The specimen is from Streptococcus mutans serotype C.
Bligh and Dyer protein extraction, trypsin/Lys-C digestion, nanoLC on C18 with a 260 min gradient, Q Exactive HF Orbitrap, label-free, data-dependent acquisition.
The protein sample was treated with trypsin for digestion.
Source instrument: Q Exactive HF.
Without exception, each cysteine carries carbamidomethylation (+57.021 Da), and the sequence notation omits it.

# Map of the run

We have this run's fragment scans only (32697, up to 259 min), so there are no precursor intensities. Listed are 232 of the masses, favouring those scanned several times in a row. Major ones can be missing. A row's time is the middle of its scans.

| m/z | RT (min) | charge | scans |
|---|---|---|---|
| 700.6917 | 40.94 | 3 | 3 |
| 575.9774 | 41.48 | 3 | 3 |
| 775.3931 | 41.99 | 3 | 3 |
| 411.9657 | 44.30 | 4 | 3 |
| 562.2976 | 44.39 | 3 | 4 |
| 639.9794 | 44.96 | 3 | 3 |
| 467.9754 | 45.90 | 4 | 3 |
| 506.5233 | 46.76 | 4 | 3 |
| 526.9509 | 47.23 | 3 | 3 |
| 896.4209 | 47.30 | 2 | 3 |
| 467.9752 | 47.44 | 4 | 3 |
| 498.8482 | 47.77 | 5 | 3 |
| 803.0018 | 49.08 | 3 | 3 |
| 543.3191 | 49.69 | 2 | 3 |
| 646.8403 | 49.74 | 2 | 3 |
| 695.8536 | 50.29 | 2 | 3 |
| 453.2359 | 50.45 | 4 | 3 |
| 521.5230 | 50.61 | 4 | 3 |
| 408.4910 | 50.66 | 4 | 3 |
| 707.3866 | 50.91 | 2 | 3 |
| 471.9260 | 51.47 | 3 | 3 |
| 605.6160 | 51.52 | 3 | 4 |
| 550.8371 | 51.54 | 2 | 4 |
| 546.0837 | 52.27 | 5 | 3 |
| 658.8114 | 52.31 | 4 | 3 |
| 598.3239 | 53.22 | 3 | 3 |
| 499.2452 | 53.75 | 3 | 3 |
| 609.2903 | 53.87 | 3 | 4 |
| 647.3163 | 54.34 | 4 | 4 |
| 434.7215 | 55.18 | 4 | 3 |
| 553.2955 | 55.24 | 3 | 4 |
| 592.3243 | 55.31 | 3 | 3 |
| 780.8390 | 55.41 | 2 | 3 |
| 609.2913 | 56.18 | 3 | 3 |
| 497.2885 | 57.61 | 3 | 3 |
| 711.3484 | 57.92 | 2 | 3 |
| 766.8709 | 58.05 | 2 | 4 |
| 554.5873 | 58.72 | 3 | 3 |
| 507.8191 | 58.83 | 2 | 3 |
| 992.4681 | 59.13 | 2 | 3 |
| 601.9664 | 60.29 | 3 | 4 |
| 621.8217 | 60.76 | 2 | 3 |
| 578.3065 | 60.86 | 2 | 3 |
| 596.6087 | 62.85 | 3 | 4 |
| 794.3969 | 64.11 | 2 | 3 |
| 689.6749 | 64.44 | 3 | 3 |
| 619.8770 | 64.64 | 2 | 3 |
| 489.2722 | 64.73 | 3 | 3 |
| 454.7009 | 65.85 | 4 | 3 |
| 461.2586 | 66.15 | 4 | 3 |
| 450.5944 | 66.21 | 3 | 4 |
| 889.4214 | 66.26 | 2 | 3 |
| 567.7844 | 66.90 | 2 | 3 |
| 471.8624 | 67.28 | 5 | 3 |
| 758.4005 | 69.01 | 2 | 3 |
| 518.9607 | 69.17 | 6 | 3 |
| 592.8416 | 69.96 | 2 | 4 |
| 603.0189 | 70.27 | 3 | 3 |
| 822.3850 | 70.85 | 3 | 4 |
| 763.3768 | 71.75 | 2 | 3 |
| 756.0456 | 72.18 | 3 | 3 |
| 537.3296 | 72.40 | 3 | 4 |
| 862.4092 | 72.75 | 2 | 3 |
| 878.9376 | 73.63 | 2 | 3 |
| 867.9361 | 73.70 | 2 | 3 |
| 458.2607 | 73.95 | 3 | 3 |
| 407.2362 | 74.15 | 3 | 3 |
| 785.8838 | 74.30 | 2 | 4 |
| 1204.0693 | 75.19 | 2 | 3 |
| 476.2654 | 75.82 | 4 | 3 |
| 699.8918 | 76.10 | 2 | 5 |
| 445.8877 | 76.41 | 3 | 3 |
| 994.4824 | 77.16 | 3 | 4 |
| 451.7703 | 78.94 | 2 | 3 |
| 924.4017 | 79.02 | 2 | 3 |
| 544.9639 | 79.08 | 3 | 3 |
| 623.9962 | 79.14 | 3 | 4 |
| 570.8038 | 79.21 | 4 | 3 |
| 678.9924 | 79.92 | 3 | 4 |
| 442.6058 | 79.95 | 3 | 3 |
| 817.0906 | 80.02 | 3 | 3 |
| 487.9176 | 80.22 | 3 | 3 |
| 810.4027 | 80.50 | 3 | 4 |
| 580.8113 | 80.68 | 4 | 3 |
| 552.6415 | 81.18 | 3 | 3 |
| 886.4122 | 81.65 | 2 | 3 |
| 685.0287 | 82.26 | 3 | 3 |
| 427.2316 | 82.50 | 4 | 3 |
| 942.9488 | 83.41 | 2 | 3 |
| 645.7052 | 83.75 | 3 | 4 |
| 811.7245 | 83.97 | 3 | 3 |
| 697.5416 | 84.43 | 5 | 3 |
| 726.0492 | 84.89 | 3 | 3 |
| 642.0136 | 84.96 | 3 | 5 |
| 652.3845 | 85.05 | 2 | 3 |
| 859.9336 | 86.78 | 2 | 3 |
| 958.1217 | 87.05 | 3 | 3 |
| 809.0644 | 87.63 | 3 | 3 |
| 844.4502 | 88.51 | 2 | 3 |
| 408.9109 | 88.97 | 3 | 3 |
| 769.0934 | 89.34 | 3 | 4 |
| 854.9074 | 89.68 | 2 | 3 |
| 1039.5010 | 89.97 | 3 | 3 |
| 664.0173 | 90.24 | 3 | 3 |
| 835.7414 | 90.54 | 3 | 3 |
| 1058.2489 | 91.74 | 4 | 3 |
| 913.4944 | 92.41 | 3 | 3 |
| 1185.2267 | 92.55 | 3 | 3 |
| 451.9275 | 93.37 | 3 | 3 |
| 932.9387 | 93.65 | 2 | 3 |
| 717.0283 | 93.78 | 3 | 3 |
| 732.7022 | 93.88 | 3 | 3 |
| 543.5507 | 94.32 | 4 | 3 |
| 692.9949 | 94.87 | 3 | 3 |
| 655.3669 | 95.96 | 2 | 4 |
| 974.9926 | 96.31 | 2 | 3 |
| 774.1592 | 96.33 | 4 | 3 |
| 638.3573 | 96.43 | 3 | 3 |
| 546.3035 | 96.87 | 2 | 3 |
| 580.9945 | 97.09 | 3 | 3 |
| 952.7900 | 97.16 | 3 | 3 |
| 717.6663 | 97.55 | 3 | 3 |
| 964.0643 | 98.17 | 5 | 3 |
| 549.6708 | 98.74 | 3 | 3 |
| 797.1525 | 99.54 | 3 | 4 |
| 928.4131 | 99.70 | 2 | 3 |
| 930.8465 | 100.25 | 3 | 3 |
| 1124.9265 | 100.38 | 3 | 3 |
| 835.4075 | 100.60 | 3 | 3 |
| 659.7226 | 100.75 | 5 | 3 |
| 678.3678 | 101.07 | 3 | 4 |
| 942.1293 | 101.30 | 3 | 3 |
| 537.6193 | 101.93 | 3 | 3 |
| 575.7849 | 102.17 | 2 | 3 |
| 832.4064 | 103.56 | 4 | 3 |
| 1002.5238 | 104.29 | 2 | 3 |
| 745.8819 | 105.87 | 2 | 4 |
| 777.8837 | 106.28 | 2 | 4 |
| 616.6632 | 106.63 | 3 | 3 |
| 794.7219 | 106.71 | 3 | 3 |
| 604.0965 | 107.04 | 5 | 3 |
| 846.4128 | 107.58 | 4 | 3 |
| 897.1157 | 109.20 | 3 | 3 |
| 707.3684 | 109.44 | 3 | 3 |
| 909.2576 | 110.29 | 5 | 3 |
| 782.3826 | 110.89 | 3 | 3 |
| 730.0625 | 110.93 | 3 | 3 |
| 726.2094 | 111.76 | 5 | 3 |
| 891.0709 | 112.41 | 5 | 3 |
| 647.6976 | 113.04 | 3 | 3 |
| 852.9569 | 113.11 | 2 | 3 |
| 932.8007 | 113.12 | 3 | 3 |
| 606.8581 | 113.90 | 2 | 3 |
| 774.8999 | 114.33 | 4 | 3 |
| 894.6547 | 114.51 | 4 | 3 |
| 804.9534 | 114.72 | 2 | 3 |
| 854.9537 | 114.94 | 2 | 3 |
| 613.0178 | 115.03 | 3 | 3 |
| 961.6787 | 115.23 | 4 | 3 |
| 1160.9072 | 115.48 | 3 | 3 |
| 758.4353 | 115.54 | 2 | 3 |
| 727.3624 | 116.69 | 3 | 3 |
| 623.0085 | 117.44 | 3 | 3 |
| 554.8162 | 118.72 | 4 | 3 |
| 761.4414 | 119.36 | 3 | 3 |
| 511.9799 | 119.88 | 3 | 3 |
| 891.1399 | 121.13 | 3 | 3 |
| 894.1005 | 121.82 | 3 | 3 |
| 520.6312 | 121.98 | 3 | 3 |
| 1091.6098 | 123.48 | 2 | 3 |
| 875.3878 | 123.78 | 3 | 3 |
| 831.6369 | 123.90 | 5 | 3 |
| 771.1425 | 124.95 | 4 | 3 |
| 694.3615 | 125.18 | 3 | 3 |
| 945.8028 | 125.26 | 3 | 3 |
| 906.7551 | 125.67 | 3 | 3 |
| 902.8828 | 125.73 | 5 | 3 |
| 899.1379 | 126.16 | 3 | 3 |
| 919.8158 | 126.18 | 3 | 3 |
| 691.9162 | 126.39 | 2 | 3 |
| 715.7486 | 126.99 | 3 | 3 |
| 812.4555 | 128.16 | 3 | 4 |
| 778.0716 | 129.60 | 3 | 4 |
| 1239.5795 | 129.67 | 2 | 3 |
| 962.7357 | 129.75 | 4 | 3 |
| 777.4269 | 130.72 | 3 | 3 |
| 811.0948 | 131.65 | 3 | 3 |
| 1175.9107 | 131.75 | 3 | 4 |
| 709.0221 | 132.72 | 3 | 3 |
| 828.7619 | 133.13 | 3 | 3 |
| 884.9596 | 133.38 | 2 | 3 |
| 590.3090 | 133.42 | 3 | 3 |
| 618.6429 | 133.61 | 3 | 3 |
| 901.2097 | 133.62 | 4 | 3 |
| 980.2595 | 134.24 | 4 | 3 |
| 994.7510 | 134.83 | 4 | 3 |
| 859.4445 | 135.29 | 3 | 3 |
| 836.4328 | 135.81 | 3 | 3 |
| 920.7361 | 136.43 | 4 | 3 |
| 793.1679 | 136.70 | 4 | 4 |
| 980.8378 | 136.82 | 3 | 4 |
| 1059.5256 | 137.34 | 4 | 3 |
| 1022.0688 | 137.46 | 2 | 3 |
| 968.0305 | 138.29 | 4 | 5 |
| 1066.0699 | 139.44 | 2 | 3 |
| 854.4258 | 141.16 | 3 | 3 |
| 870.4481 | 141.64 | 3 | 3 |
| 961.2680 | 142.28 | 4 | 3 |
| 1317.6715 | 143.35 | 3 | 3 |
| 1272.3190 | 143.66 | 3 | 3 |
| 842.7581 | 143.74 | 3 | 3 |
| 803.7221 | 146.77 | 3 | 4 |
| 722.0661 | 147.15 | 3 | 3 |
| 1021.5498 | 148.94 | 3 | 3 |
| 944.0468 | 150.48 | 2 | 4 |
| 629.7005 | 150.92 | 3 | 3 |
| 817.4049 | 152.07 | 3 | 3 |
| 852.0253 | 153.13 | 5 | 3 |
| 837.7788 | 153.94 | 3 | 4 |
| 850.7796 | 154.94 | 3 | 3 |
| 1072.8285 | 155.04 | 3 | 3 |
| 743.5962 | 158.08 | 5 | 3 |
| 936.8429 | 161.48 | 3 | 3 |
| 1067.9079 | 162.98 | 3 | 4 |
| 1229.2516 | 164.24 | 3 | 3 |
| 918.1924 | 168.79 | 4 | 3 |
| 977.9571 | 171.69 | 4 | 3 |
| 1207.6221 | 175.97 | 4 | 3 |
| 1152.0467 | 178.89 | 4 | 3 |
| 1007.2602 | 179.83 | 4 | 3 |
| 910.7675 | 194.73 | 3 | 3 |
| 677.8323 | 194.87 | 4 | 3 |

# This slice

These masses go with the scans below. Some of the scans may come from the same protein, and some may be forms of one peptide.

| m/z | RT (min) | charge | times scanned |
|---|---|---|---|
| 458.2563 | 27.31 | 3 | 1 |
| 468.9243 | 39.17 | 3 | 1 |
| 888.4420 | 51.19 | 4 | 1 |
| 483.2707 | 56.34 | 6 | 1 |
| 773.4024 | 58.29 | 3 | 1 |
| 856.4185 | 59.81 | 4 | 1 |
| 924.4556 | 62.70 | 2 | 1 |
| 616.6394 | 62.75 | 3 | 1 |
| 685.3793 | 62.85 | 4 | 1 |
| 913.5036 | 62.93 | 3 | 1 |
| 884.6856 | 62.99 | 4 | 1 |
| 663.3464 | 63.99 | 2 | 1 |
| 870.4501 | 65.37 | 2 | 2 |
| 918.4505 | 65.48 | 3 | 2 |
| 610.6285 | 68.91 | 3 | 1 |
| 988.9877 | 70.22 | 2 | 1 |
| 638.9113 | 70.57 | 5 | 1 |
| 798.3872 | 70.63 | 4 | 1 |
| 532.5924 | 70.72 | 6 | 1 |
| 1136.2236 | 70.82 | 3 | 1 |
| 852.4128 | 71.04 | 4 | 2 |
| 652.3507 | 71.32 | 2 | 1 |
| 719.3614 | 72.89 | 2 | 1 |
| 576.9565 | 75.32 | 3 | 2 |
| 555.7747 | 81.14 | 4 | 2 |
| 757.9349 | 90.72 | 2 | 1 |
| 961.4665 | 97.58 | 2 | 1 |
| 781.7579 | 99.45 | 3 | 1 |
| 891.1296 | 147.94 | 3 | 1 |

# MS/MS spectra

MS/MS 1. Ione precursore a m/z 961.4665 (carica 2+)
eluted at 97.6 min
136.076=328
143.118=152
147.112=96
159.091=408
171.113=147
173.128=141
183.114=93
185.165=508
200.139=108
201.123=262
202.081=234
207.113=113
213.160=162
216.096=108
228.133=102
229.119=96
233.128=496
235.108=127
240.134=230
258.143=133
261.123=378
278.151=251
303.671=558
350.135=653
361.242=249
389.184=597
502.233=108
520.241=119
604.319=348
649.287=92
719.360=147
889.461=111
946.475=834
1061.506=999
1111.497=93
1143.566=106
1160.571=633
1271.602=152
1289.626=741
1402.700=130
Assignment: GLSFDIEVDGGIDNETIK 90%
Source protein: Ribulose-phosphate 3-epimerase (rpe, A0AAX1K1K1)
Ions assigned: 143.118 is a2 | 147.112 is y1 | 171.113 is b2 | 173.128 is int(LS-CO) | 183.114 is int(LS-H2O) | 201.123 is int(LS) | 207.113 is int(SF-CO) | 228.133 is int(GGI) | 229.119 is int(DI) | 235.108 is int(SF) | 240.134 is b3-H2O | 258.143 is b3 | 350.135 is int(SFD) | 361.242 is y3 | 502.233 is b5-H2O | 520.241 is b5 | 604.319 is y5 | 719.360 is y6 | 889.461 is y8 | 946.475 is y9 | 1061.506 is y10 | 1143.566 is y11-NH3 | 1160.571 is y11 | 1271.602 is y12-H2O | 1289.626 is y12 | 1402.700 is y13

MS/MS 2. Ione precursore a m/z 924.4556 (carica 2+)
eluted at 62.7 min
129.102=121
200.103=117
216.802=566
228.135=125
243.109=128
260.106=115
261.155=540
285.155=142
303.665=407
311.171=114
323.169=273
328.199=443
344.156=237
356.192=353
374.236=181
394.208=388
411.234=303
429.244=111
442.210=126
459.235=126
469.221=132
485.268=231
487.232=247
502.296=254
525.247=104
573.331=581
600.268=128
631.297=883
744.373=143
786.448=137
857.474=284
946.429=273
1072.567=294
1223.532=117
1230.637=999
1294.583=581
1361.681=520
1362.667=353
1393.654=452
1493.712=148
Assignment: GGLGAMMGTSQANVAQINK 99%
Source protein: ABC transporter permease (IGS65_002785, A0AAX1K4W8)
Ions assigned: 129.102 is y1-H2O | 200.103 is int(QA) | 228.135 is b3 | 260.106 is int(GAM) | 261.155 is y2 | 285.155 is b4 | 328.199 is a5 | 356.192 is b5 | 374.236 is y3 | 459.235 is a6 | 469.221 is b6-H2O | 485.268 is y4-NH3 | 487.232 is b6 | 502.296 is y4 | 573.331 is y5 | 786.448 is y7 | 857.474 is y8 | 1072.567 is y10 | 1230.637 is y12 | 1361.681 is y13

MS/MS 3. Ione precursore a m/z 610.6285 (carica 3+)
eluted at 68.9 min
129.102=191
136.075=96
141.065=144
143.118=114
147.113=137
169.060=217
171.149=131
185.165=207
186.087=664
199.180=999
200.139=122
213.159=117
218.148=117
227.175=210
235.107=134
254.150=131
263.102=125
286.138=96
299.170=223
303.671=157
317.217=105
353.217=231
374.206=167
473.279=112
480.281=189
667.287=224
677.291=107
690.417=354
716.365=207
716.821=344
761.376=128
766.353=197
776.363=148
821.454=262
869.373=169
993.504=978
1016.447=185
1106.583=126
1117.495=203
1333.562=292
Assignment: KAQQSSSSQSNNNQPPK 60%
Source protein: ABC transporter permease (IGS65_002785, A0AAX1K4W8), if the peptide is right
Ions assigned: 129.102 is y1-H2O | 147.113 is y1 | 200.139 is b2
Further peaks fit a co-eluting peptide: IIGDMPIYVAK, 2+, precursor 610.34. Ions: 218.148 is y2 | 227.175 is b2 | 317.217 is y3 | 480.281 is y4 | 690.417 is y6 | 821.454 is y7 | 993.504 is y9

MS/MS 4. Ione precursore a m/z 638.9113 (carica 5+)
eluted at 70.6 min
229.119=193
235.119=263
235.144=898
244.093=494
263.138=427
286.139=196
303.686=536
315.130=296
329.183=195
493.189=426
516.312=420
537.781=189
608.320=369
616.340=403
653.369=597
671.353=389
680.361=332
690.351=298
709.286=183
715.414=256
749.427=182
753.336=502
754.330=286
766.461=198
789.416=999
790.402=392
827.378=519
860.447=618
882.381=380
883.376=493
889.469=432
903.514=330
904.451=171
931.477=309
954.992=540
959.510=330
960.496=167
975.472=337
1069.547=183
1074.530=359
Assignment: YVDDFSQAGADIMTVHVEATHHIHGALQK 90%
Source protein: Ribulose-phosphate 3-epimerase (rpe, A0AAX1K1K1)
Ions assigned: 235.144 is a2 | 244.093 is int(GAD) | 263.138 is b2 | 315.130 is int(AGAD) | 493.189 is b4 | 516.312 is y5 | 653.369 is y6 | 671.353 is y12++ | 709.286 is b6-H2O | 749.427 is y7-NH3 | 766.461 is y7 | 789.416 is y14++ | 889.469 is y16++ | 903.514 is y8 | 954.992 is y17++

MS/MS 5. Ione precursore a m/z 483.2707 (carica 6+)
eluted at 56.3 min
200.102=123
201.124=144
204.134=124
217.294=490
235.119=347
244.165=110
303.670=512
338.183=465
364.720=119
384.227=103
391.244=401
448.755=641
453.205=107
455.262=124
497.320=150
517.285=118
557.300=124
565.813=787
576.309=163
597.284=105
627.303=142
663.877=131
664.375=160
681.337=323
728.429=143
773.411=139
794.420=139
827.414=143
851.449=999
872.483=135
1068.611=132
Assignment: ALAAAGLEVTSIRDVTPVPHN(+0.98)GARPPKR 85%
Source protein: Small ribosomal subunit protein uS11 (rpsK, P59378)
Ions assigned: 200.102 is int(AAG) | 391.244 is y7++ | 448.755 is y8++ | 455.262 is b6 | 497.320 is y4 | 517.285 is y9++ | 557.300 is y10-NH3++ | 565.813 is y10++ | 663.877 is y12++ | 664.375 is y12++ isotope

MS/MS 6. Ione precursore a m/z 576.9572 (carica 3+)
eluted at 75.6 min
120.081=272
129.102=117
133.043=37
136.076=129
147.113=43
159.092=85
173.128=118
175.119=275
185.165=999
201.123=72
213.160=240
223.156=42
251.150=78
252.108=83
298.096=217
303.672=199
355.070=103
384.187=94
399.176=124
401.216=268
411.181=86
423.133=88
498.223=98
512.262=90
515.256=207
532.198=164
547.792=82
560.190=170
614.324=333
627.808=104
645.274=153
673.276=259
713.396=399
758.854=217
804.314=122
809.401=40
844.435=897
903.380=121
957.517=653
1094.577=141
Assignment: LVFDCHLMVVNPER 99%
Source protein: Ribulose-phosphate 3-epimerase (rpe, A0AAX1K1K1)
Ions assigned: 120.081 is Imm-F | 133.043 is Imm-C(cam) | 175.119 is y1 | 185.165 is a2 | 213.160 is b2 | 223.156 is int(HL-CO) | 251.150 is int(HL) | 298.096 is int(CH) | 384.187 is y3-NH3 | 401.216 is y3 | 411.181 is int(CHL) | 423.133 is int(FDC) | 515.256 is y4 | 547.792 is y9++ | 560.190 is int(FDCH) | 614.324 is y5 | 627.808 is y10++ | 713.396 is y6 | 758.854 is y12++ | 844.435 is y7 | 957.517 is y8 | 1094.577 is y9

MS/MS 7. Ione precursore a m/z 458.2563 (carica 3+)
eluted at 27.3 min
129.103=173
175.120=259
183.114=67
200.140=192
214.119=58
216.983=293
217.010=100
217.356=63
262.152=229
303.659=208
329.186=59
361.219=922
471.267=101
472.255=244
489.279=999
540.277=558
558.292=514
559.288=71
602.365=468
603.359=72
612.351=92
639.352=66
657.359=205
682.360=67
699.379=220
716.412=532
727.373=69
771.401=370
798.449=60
Assignment: KEAGATVNLQVSR 99%
Source protein: ABC transporter permease (IGS65_002785, A0AAX1K4W8)
Ions assigned: 175.120 is y1 | 214.119 is int(VN) | 262.152 is y2 | 329.186 is b3 | 361.219 is y3 | 471.267 is y4-H2O | 472.255 is y4-NH3 | 489.279 is y4 | 540.277 is b6-H2O | 558.292 is b6 | 602.365 is y5 | 639.352 is b7-H2O | 657.359 is b7 | 699.379 is y6-NH3 | 716.412 is y6 | 771.401 is b8 | 798.449 is y7-NH3

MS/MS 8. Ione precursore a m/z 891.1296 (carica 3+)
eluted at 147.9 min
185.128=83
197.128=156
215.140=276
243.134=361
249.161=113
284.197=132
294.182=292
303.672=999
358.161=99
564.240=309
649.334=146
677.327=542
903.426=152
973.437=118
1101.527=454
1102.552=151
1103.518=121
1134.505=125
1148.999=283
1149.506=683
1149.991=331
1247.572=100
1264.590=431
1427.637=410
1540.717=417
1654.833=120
Assignment: LGIYTIEDLLLYYPFRYEDFK 90%
Source protein: ATP-dependent DNA helicase RecG (recG, Q8DSF5)
Ions assigned: 284.197 is b3 | 294.182 is y2 | 358.161 is int(IED) | 564.240 is int(RYED) | 1101.527 is y8 | 1247.572 is y9-NH3 | 1264.590 is y9 | 1427.637 is y10 | 1540.717 is y11

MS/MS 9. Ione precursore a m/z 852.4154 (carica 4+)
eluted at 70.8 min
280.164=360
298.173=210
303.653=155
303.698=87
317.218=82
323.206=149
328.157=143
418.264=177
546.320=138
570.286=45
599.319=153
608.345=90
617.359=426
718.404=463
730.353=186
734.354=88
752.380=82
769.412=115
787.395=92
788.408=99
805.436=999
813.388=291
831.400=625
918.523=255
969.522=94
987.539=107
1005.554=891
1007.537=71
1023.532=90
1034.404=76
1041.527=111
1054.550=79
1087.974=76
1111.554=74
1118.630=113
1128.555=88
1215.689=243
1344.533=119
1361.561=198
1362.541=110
Assignment: AQQSSSSQSNNNQPPKFEMTPISLSTAQTVAK 90%
Source protein: ABC transporter permease (IGS65_002785, A0AAX1K4W8)
Ions assigned: 280.164 is int(PIS-H2O) | 298.173 is int(PIS) | 317.218 is y3 | 323.206 is int(PPK) | 328.157 is b3 | 418.264 is y4 | 546.320 is y5 | 599.319 is int(PPKFE) | 608.345 is y12++ | 617.359 is y6 | 718.404 is y7 | 730.353 is int(PPKFEM) | 734.354 is int(PKFEMT) | 788.408 is y8-NH3 | 805.436 is y8 | 918.523 is y9 | 987.539 is y10-H2O | 1005.554 is y10 | 1023.532 is y19++ | 1087.974 is b20-NH3++ | 1118.630 is y11 | 1215.689 is y12 | 1344.533 is b13-NH3 | 1361.561 is b13

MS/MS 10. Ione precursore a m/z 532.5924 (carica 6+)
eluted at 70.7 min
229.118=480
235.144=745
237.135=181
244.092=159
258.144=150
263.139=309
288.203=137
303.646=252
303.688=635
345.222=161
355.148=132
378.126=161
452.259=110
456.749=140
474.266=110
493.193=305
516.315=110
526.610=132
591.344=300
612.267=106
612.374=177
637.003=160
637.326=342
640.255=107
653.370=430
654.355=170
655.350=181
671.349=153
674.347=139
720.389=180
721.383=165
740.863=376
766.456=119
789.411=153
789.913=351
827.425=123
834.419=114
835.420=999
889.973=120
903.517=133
The same neutral mass as scan 4, at another charge and at about the same time. The peaks in common include scan 4's b2, b4, y5, y6, y7, y8, y12++ and y14++.
Assignment: YVDDFSQAGADIMTVHVEATHHIHGALQK 90%
Source protein: Ribulose-phosphate 3-epimerase (rpe, A0AAX1K1K1)
Ions assigned: 235.144 is a2 | 244.092 is int(GAD) | 258.144 is y2-NH3 | 263.139 is b2 | 378.126 is int(DDF) | 452.259 is y8++ | 493.193 is b4 | 516.315 is y5 | 526.610 is y14+++ | 612.267 is a5 | 637.003 is y17+++ | 640.255 is b5 | 653.370 is y6 | 671.349 is y12++ | 766.456 is y7 | 789.411 is y14++ | 903.517 is y8

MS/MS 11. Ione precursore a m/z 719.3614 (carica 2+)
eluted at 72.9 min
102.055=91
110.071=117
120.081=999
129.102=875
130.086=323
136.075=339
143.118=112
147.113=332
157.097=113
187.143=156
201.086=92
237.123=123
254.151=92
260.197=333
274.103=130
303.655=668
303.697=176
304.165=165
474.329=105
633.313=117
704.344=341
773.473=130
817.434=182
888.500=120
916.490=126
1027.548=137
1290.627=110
Assignment: TTDGFVLAEEDLK 98%
Source protein: ATP-dependent DNA helicase RecG (recG, Q8DSF5)
Ions assigned: 102.055 is Imm-E | 120.081 is Imm-F | 129.102 is y1-H2O | 130.086 is y1-NH3 | 147.113 is y1 | 201.086 is int(AE) | 260.197 is y2 | 274.103 is int(TDG) | 304.165 is int(GFV) | 633.313 is y5 | 704.344 is y6 | 817.434 is y7 | 916.490 is y8

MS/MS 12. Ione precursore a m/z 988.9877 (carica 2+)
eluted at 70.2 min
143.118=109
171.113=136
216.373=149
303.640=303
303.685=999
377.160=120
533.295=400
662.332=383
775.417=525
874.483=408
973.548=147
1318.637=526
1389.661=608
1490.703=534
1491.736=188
Assignment: GITSQTADN(+0.98)DVVIESDLAK 95%
Source protein: ABC transporter permease (IGS65_002785, A0AAX1K4W8)
Ions assigned: 143.118 is a2 | 171.113 is b2 | 533.295 is y5 | 662.332 is y6 | 775.417 is y7 | 874.483 is y8 | 973.548 is y9 | 1318.637 is y12 | 1389.661 is y13 | 1490.703 is y14

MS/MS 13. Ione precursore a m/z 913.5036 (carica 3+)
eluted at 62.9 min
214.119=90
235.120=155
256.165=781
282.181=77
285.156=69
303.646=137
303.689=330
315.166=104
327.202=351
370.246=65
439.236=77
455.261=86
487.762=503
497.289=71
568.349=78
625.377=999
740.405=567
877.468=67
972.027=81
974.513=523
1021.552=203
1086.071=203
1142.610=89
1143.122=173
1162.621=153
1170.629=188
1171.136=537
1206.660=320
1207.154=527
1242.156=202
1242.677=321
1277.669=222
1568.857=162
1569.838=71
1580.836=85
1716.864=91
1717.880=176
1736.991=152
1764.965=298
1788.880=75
Against scan 5, the neutral mass is about 156.09 Da lighter. Shared peaks include scan 5's b6. Shifted by that mass, divided by the ion's charge: scan 5's y9++ to 439.236 (y8++ here), y10++ to 487.762 (y9++ here).
Assignment: ALAAAGLEVTSIRDVTPVPHN(+0.98)GARPPK 98%
Source protein: Small ribosomal subunit protein uS11 (rpsK, P59378)
Ions assigned: 214.119 is int(AAA) | 235.120 is int(PH) | 256.165 is b3 | 327.202 is b4 | 439.236 is y8++ | 455.261 is b6 | 487.762 is y9++ | 568.349 is b7 | 625.377 is y6 | 740.405 is y7 | 877.468 is y8 | 972.027 is y18++ | 974.513 is y9 | 1021.552 is y19++ | 1086.071 is b22++ | 1142.610 is y21++ | 1162.621 is y22-NH3++ | 1170.629 is y11 | 1171.136 is y22++ | 1206.660 is y23++ | 1207.154 is y23++ isotope | 1242.156 is y24++ | 1277.669 is y25++ | 1568.857 is b16 | 1736.991 is a18 | 1764.965 is b18

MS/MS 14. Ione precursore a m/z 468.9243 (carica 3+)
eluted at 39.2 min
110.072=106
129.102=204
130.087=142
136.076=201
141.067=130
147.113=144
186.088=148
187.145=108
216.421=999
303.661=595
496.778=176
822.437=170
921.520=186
Assignment: ANNLAVGDRFTVK 90%
Source protein: ABC transporter permease (IGS65_002785, A0AAX1K4W8)
Ions assigned: 129.102 is y1-H2O | 130.087 is y1-NH3 | 147.113 is y1 | 186.088 is b2 | 496.778 is y9++ | 822.437 is y7 | 921.520 is y8

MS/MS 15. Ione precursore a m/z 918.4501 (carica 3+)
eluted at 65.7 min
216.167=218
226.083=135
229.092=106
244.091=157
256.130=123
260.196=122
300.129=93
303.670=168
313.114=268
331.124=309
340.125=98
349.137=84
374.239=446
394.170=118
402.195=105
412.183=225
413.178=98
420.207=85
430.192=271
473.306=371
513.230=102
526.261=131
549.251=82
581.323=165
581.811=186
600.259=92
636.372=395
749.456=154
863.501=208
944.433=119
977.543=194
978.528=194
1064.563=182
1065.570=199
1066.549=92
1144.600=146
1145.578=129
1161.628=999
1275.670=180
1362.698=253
Assignment: SSSSVTSSQLQNNASNPSNNLYVNLK 99%
Source protein: ABC transporter permease (IGS65_002785, A0AAX1K4W8)
Ions assigned: 229.092 is int(NN) | 244.091 is b3-H2O | 260.196 is y2 | 300.129 is int(NNA) | 331.124 is b4-H2O | 349.137 is b4 | 374.239 is y3 | 413.178 is int(NPSN) | 430.192 is b5-H2O | 473.306 is y4 | 526.261 is int(PSNNL) | 549.251 is b6 | 581.323 is y10++ | 636.372 is y5 | 749.456 is y6 | 863.501 is y7 | 977.543 is y8 | 1064.563 is y9 | 1065.570 is y9 isotope | 1144.600 is y10-NH3 | 1161.628 is y10 | 1275.670 is y11 | 1362.698 is y12

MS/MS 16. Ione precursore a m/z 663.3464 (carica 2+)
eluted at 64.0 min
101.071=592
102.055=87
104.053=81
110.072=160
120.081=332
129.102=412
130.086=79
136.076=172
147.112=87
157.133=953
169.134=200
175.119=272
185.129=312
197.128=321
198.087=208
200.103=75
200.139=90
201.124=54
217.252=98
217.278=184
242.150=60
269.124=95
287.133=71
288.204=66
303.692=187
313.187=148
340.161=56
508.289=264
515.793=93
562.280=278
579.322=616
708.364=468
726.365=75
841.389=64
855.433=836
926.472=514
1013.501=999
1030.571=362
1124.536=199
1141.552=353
Assignment: AIQSAFEAGYLR 99%
Source protein: ATP-dependent DNA helicase RecG (recG, Q8DSF5)
Ions assigned: 101.071 is Imm-Q | 102.055 is Imm-E | 120.081 is Imm-F | 136.076 is Imm-Y | 157.133 is a2 | 175.119 is y1 | 185.129 is b2 | 242.150 is int(IQ) | 269.124 is int(QSA-H2O) | 287.133 is int(QSA) | 288.204 is y2 | 313.187 is b3 | 508.289 is y4 | 562.280 is y10-H2O++ | 579.322 is y5 | 708.364 is y6 | 855.433 is y7 | 926.472 is y8 | 1013.501 is y9 | 1124.536 is y10-NH3 | 1141.552 is y10

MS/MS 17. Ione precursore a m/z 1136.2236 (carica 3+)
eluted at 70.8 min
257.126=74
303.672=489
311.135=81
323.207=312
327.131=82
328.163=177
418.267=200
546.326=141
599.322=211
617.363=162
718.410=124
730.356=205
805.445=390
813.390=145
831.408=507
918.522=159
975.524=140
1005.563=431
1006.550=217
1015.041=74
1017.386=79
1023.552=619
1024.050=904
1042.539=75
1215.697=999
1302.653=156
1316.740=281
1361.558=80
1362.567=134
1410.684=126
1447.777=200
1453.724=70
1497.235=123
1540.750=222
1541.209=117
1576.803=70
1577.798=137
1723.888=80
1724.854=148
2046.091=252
The same neutral mass as scan 9, at another charge and at about the same time. Recurring here: that scan's y5, y6, y7, y8, y9, y10, y12 and y19++.
Assignment: AQQSSSSQSNNNQPPKFEMTPISLSTAQTVAK 90%
Source protein: ABC transporter permease (IGS65_002785, A0AAX1K4W8)
Ions assigned: 257.126 is int(QQ) | 311.135 is b3-NH3 | 323.207 is int(PPK) | 328.163 is b3 | 418.267 is y4 | 546.326 is y5 | 599.322 is int(PPKFE) | 617.363 is y6 | 718.410 is y7 | 730.356 is int(PPKFEM) | 805.445 is y8 | 918.522 is y9 | 1005.563 is y10 | 1015.041 is y19-NH3++ | 1023.552 is y19++ | 1024.050 is y19++ isotope | 1215.697 is y12 | 1316.740 is y13 | 1361.558 is b13 | 1447.777 is y14 | 1576.803 is y15 | 1723.888 is y16 | 2046.091 is y19

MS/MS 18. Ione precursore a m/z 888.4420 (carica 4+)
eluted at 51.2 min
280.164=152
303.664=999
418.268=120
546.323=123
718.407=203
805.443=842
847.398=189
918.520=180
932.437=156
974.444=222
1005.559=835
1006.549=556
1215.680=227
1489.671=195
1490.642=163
Relative to scan 17, the neutral mass is about 144.09 Da heavier. Shared peaks include that scan's y4, y5, y7, y8, y9, y10 and y12.
Assignment: KAQQSSSSQSNNNQPPKFEM(+15.99)TPISLSTAQTVAK 90%
Source protein: ABC transporter permease (IGS65_002785, A0AAX1K4W8)
Ions assigned: 418.268 is y4 | 546.323 is y5 | 718.407 is y7 | 805.443 is y8 | 918.520 is y9 | 932.437 is b9 | 1005.559 is y10 | 1215.680 is y12 | 1489.671 is b14

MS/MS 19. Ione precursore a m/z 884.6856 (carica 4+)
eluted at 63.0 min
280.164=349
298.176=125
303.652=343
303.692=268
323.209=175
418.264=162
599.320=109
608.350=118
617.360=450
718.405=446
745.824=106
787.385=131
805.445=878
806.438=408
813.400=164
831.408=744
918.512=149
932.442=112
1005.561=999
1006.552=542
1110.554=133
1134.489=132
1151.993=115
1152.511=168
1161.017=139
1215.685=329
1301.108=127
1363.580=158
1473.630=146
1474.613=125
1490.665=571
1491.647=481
Compared with scan 18, the neutral mass is about 15.03 Da lighter. The peaks in common include scan 18's b9, y4, y7, y8, y9, y10 and y12.
Assignment: KAQQSSSSQSN(+0.98)NNQPPKFEMTPISLSTAQTVAK 50% / KAQQSSSSQSNN(+0.98)NQPPKFEMTPISLSTAQTVAK 10% / KAQQSSSSQSNNN(+0.98)QPPKFEMTPISLSTAQTVAK 10% / KAQQSSSSQSNNNQ(+0.98)PPKFEMTPISLSTAQTVAK 5%
Source protein: ABC transporter permease (IGS65_002785, A0AAX1K4W8), if the peptide is right
Ions assigned (top candidate): 280.164 is int(PIS-H2O) | 298.176 is int(PIS) | 323.209 is int(PPK) | 418.264 is y4 | 599.320 is int(PPKFE) | 608.350 is y12++ | 617.360 is y6 | 718.405 is y7 | 745.824 is b14++ | 805.445 is y8 | 918.512 is y9 | 932.442 is b9 | 1005.561 is y10 | 1134.489 is b11 | 1152.511 is b21-NH3++ | 1161.017 is b21++ | 1215.685 is y12 | 1301.108 is b24-NH3++ | 1473.630 is b14-NH3 | 1490.665 is b14

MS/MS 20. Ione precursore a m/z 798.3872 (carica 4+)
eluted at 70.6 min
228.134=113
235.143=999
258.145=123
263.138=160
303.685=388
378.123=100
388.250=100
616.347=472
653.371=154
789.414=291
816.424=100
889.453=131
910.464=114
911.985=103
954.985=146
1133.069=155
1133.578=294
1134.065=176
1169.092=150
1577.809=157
Same neutral mass as scan 4, at another charge and at about the same time. Recurring here: that scan's b2, y6, y14++, y16++ and y17++.
Assignment: YVDDFSQAGADIMTVHVEATHHIHGALQK 60%
Source protein: Ribulose-phosphate 3-epimerase (rpe, A0AAX1K1K1), if the peptide is right
Ions assigned: 235.143 is a2 | 258.145 is y2-NH3 | 263.138 is b2 | 378.123 is int(DDF) | 388.250 is y3 | 653.371 is y6 | 789.414 is y14++ | 889.453 is y16++ | 954.985 is y17++ | 1133.069 is y21++ | 1133.578 is y21++ isotope | 1577.809 is y14

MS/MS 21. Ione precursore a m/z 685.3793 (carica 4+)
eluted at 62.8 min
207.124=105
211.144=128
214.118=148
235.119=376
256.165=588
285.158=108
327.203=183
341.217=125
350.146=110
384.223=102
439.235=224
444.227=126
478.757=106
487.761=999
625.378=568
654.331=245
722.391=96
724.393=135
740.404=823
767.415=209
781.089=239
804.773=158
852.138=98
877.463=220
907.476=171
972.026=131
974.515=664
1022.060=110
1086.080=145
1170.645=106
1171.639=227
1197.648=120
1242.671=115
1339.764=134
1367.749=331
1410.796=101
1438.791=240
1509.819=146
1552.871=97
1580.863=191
Same neutral mass as scan 13, at another charge and at about the same time. Recurring here: scan 13's y6, y7, y8, y8++, y9, y9++, y11 and y18++.
Assignment: ALAAAGLEVTSIRDVTPVPHN(+0.98)GARPPK 90%
Source protein: Small ribosomal subunit protein uS11 (rpsK, P59378)
Ions assigned: 207.124 is int(PH-CO) | 214.118 is int(AAA) | 235.119 is int(PH) | 256.165 is b3 | 327.203 is b4 | 341.217 is y3 | 350.146 is int(PHN(+0.98)) | 439.235 is y8++ | 487.761 is y9++ | 625.378 is y6 | 724.393 is b22+++ | 740.404 is y7 | 781.089 is y22+++ | 804.773 is y23+++ | 852.138 is y25+++ | 877.463 is y8 | 972.026 is y18++ | 974.515 is y9 | 1086.080 is b22++ | 1170.645 is y11 | 1197.648 is y23-H2O++

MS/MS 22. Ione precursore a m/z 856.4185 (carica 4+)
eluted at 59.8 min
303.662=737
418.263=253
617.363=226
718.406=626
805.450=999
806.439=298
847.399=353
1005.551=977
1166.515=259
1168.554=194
Against scan 17, this peptide measures about 16.00 Da heavier. Recurring here: that scan's y4, y6, y7 and y10.
Assignment: AQQSSSSQSNNNQPPKFEM(+15.99)TPISLSTAQTVAK 60%
Source protein: ABC transporter permease (IGS65_002785, A0AAX1K4W8), if the peptide is right
Ions assigned: 418.263 is y4 | 617.363 is y6 | 718.406 is y7 | 1005.551 is y10

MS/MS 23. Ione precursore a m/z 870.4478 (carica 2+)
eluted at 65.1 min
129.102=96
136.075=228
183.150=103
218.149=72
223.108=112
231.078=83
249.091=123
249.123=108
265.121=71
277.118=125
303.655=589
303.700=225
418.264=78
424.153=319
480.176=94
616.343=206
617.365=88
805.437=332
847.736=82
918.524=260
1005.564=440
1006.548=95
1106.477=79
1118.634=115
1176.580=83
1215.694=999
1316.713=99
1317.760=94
Relative to scan 18, the neutral mass is about 1810.86 Da lighter. The peaks in common include that scan's y4, y8, y9, y10 and y12.
Assignment: FEM(+15.99)TPISLSTAQTVAK 99%
Source protein: ABC transporter permease (IGS65_002785, A0AAX1K4W8)
Ions assigned: 129.102 is y1-H2O | 218.149 is y2 | 231.078 is int(M(+15.99)T-H2O) | 249.091 is int(M(+15.99)T) | 249.123 is a2 | 277.118 is b2 | 418.264 is y4 | 424.153 is b3 | 617.365 is y6 | 805.437 is y8 | 918.524 is y9 | 1005.564 is y10 | 1118.634 is y11 | 1215.694 is y12

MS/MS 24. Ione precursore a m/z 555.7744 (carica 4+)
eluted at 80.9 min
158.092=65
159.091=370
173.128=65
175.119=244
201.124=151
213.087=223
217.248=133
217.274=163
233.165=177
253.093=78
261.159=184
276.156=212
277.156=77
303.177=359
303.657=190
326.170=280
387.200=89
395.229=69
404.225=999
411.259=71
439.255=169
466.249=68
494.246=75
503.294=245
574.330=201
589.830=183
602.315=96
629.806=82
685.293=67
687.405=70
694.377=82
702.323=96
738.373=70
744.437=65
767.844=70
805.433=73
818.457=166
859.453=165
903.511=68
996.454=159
Assignment: unassigned

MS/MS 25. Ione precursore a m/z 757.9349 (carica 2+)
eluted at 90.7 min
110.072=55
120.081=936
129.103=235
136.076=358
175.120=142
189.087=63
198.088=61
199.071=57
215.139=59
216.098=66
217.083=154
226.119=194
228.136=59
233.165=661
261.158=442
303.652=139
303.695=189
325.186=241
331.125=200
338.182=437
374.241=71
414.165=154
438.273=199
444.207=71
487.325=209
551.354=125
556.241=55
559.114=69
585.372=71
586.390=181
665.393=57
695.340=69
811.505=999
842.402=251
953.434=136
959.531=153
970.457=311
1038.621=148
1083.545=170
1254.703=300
Assignment: FLSENLPQVLLNK 99%
Source protein: ATP-dependent DNA helicase RecG (recG, Q8DSF5)
Ions assigned: 120.081 is Imm-F | 129.103 is y1-H2O | 226.119 is int(PQ) | 233.165 is a2 | 261.158 is b2 | 325.186 is int(NLP) | 374.241 is y3 | 444.207 is int(LSEN) | 487.325 is y4 | 551.354 is int(PQVLL) | 586.390 is y5 | 665.393 is int(PQVLLN) | 811.505 is y7 | 1038.621 is y9 | 1254.703 is b11
Further peaks fit a co-eluting peptide: DTNTLQFIEDYR, 2+, precursor 757.86. Ions: 175.120 is y1 | 217.083 is b2 | 331.125 is b3 | 338.182 is y2 | 842.402 is y6 | 970.457 is y7 | 1083.545 is y8

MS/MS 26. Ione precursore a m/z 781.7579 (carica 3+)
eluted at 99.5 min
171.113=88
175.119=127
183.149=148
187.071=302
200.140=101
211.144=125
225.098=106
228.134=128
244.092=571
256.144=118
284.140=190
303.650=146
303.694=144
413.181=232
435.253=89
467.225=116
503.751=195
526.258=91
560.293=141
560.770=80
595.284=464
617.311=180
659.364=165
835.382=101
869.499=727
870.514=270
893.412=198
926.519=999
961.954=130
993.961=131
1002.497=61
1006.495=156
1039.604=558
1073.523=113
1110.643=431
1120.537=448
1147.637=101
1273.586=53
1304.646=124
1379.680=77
Assignment: HSLEQPSNLNIAIGPLVQAWR 99%
Source protein: FAD:protein FMN transferase (IGS65_002805, A0AAX1K3V2)
Ions assigned: 171.113 is int(IG) | 175.119 is y1 | 183.149 is int(PL-CO) | 200.140 is int(NL-CO) | 211.144 is int(PL) | 225.098 is b2 | 228.134 is int(NL) | 435.253 is y7++ | 467.225 is b4 | 503.751 is b9++ | 526.258 is int(PSNLN) | 560.293 is y4 | 560.770 is b10++ | 595.284 is b5 | 617.311 is b11++ | 659.364 is y5 | 869.499 is y7 | 893.412 is b8 | 926.519 is y8 | 1006.495 is b9 | 1039.604 is y9 | 1110.643 is y10 | 1120.537 is b10

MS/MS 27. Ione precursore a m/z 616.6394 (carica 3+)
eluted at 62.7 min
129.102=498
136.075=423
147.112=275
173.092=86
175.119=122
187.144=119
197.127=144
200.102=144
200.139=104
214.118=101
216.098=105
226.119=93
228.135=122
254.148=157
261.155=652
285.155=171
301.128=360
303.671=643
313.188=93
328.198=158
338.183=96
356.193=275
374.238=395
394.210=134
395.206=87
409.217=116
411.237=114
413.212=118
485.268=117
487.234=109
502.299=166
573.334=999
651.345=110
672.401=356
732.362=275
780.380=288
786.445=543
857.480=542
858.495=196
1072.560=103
Same neutral mass as scan 2, at another charge and at about the same time. Shared peaks include that scan's b6, y2, y3, y4, y5, y7, y8 and y10.
Assignment: GGLGAMMGTSQANVAQINK 99%
Source protein: ABC transporter permease (IGS65_002785, A0AAX1K4W8)
Ions assigned: 129.102 is y1-H2O | 147.112 is y1 | 200.102 is int(QA) | 200.139 is a3 | 214.118 is int(NV) | 216.098 is int(SQ) | 228.135 is b3 | 261.155 is y2 | 285.155 is b4 | 313.188 is int(AQI) | 328.198 is y6-NH3++ | 338.183 is b5-H2O | 356.193 is b5 | 374.238 is y3 | 413.212 is int(QANV) | 485.268 is y4-NH3 | 487.234 is b6 | 502.299 is y4 | 573.334 is y5 | 672.401 is y6 | 786.445 is y7 | 857.480 is y8 | 1072.560 is y10

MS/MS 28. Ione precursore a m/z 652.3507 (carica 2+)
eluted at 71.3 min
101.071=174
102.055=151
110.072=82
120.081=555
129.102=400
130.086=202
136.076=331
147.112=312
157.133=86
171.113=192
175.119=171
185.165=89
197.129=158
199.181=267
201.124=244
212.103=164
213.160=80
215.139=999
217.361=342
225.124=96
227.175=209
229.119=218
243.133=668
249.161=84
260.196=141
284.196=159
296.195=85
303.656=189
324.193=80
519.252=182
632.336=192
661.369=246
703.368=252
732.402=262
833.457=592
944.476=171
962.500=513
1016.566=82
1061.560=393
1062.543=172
Assignment: ELVETACQLLK 99%
Source protein: FAD:protein FMN transferase (IGS65_002805, A0AAX1K3V2)
Ions assigned: 101.071 is Imm-Q | 102.055 is a1 | 129.102 is y1-H2O | 130.086 is y1-NH3 | 147.112 is y1 | 185.165 is int(LV-CO) | 199.181 is int(LL-CO) | 201.124 is int(VE-CO) | 213.160 is int(LV) | 215.139 is a2 | 225.124 is b2-H2O | 227.175 is int(LL) | 229.119 is int(VE) | 243.133 is b2 | 260.196 is y2 | 324.193 is b3-H2O | 661.369 is y5 | 732.402 is y6 | 833.457 is y7 | 944.476 is y8-H2O | 962.500 is y8 | 1061.560 is y9

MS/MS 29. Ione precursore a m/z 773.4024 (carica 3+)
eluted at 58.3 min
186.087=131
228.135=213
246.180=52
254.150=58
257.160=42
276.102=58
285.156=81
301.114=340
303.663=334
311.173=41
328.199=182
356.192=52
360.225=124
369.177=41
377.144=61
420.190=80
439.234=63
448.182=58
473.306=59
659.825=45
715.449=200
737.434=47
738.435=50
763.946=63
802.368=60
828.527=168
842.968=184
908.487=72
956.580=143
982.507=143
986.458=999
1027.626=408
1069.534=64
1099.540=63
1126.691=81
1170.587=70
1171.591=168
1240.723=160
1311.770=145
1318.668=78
Compared with scan 2, the neutral mass is about 470.29 Da heavier. Shared peaks include scan 2's b3, b4 and b5.
Assignment: GGLGAM(+15.99)MGTSQANVAQINKLNVK 90% / GGLGAMM(+15.99)GTSQANVAQINKLNVK 10%
Source protein: ABC transporter permease (IGS65_002785, A0AAX1K4W8)
Ions assigned (top candidate): 228.135 is b3 | 246.180 is y2 | 257.160 is a4 | 276.102 is int(GAM(+15.99)) | 285.156 is b4 | 328.199 is a5 | 356.192 is b5 | 360.225 is y3 | 473.306 is y4 | 715.449 is y6 | 763.946 is y14++ | 828.527 is y7 | 842.968 is y16++ | 908.487 is y17++ | 956.580 is y8 | 1027.626 is y9 | 1126.691 is y10 | 1240.723 is y11 | 1311.770 is y12
Further peaks fit a co-eluting peptide: ANDFLPSGGSYQYK, 2+, precursor 773.86. Ions: 186.087 is b2 | 301.114 is b3 | 448.182 is b4 | 802.368 is b8 | 986.458 is y9 | 1099.540 is y10

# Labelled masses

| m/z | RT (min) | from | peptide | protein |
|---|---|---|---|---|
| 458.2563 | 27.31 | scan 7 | KEAGATVNLQVSR | ABC transporter permease (A0AAX1K4W8) |
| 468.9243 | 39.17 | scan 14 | ANNLAVGDRFTVK | ABC transporter permease (A0AAX1K4W8) |
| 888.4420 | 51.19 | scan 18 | KAQQSSSSQSNNNQPPKFEM(+15.99)TPISLSTAQTVAK | ABC transporter permease (A0AAX1K4W8) |
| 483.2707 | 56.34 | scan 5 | ALAAAGLEVTSIRDVTPVPHN(+0.98)GARPPKR | rpsK |
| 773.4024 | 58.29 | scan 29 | GGLGAM(+15.99)MGTSQANVAQINKLNVK (site uncertain) | ABC transporter permease (A0AAX1K4W8) |
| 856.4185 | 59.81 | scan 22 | AQQSSSSQSNNNQPPKFEM(+15.99)TPISLSTAQTVAK (uncertain) | ABC transporter permease (A0AAX1K4W8), if the peptide is right |
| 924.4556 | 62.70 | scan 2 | GGLGAMMGTSQANVAQINK | ABC transporter permease (A0AAX1K4W8) |
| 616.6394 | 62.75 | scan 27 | GGLGAMMGTSQANVAQINK | ABC transporter permease (A0AAX1K4W8) |
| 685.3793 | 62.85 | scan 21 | ALAAAGLEVTSIRDVTPVPHN(+0.98)GARPPK | rpsK |
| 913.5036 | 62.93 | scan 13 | ALAAAGLEVTSIRDVTPVPHN(+0.98)GARPPK | rpsK |
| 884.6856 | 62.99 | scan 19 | KAQQSSSSQSN(+0.98)NNQPPKFEMTPISLSTAQTVAK (uncertain) | ABC transporter permease (A0AAX1K4W8), if the peptide is right |
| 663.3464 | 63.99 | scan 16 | AIQSAFEAGYLR | recG |
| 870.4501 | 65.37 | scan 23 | FEM(+15.99)TPISLSTAQTVAK | ABC transporter permease (A0AAX1K4W8) |
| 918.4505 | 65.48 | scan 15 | SSSSVTSSQLQNNASNPSNNLYVNLK | ABC transporter permease (A0AAX1K4W8) |
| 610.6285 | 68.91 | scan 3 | KAQQSSSSQSNNNQPPK (uncertain) | ABC transporter permease (A0AAX1K4W8), if the peptide is right |
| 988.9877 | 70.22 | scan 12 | GITSQTADN(+0.98)DVVIESDLAK | ABC transporter permease (A0AAX1K4W8) |
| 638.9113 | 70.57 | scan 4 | YVDDFSQAGADIMTVHVEATHHIHGALQK | rpe |
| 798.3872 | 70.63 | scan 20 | YVDDFSQAGADIMTVHVEATHHIHGALQK (uncertain) | rpe, if the peptide is right |
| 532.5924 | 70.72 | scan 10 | YVDDFSQAGADIMTVHVEATHHIHGALQK | rpe |
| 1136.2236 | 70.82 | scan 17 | AQQSSSSQSNNNQPPKFEMTPISLSTAQTVAK | ABC transporter permease (A0AAX1K4W8) |
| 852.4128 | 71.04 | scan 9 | AQQSSSSQSNNNQPPKFEMTPISLSTAQTVAK | ABC transporter permease (A0AAX1K4W8) |
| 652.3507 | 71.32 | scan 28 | ELVETACQLLK | FAD:protein FMN transferase (A0AAX1K3V2) |
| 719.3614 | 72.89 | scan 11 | TTDGFVLAEEDLK | recG |
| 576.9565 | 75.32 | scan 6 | LVFDCHLMVVNPER | rpe |
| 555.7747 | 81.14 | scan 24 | no label | - |
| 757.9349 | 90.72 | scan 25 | FLSENLPQVLLNK | recG |
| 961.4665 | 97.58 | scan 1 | GLSFDIEVDGGIDNETIK | rpe |
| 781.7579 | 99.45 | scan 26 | HSLEQPSNLNIAIGPLVQAWR | FAD:protein FMN transferase (A0AAX1K3V2) |
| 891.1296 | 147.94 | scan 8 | LGIYTIEDLLLYYPFRYEDFK | recG |

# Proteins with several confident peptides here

- Scans 1, 4, 6 and 10: 3 peptides of Ribulose-phosphate 3-epimerase (rpe, A0AAX1K1K1). These scans cover residues 62-104 and 168-185 of its 219 residues. Scan 20 may belong here too.
- Scans 2, 7, 9, 12, 14, 15, 17, 18, 23, 27 and 29: 9 peptides of ABC transporter permease (IGS65_002785, A0AAX1K4W8). These scans cover residues 51-63, 69-101, 184-215, 237-262 and 440-462 of its 502 residues. Scans 3, 19 and 22 may belong here too.
- Scans 5, 13 and 21: 2 peptides of Small ribosomal subunit protein uS11 (rpsK, P59378). These scans cover residues 97-124 of its 127 residues.
- Scans 8, 11, 16 and 25: 4 peptides of ATP-dependent DNA helicase RecG (recG, Q8DSF5). These scans cover residues 24-44, 154-178 and 593-605 of its 671 residues.
- Scans 26 and 28: 2 peptides of FAD:protein FMN transferase (IGS65_002805, A0AAX1K3V2). These scans cover residues 25-35 and 78-98 of its 311 residues.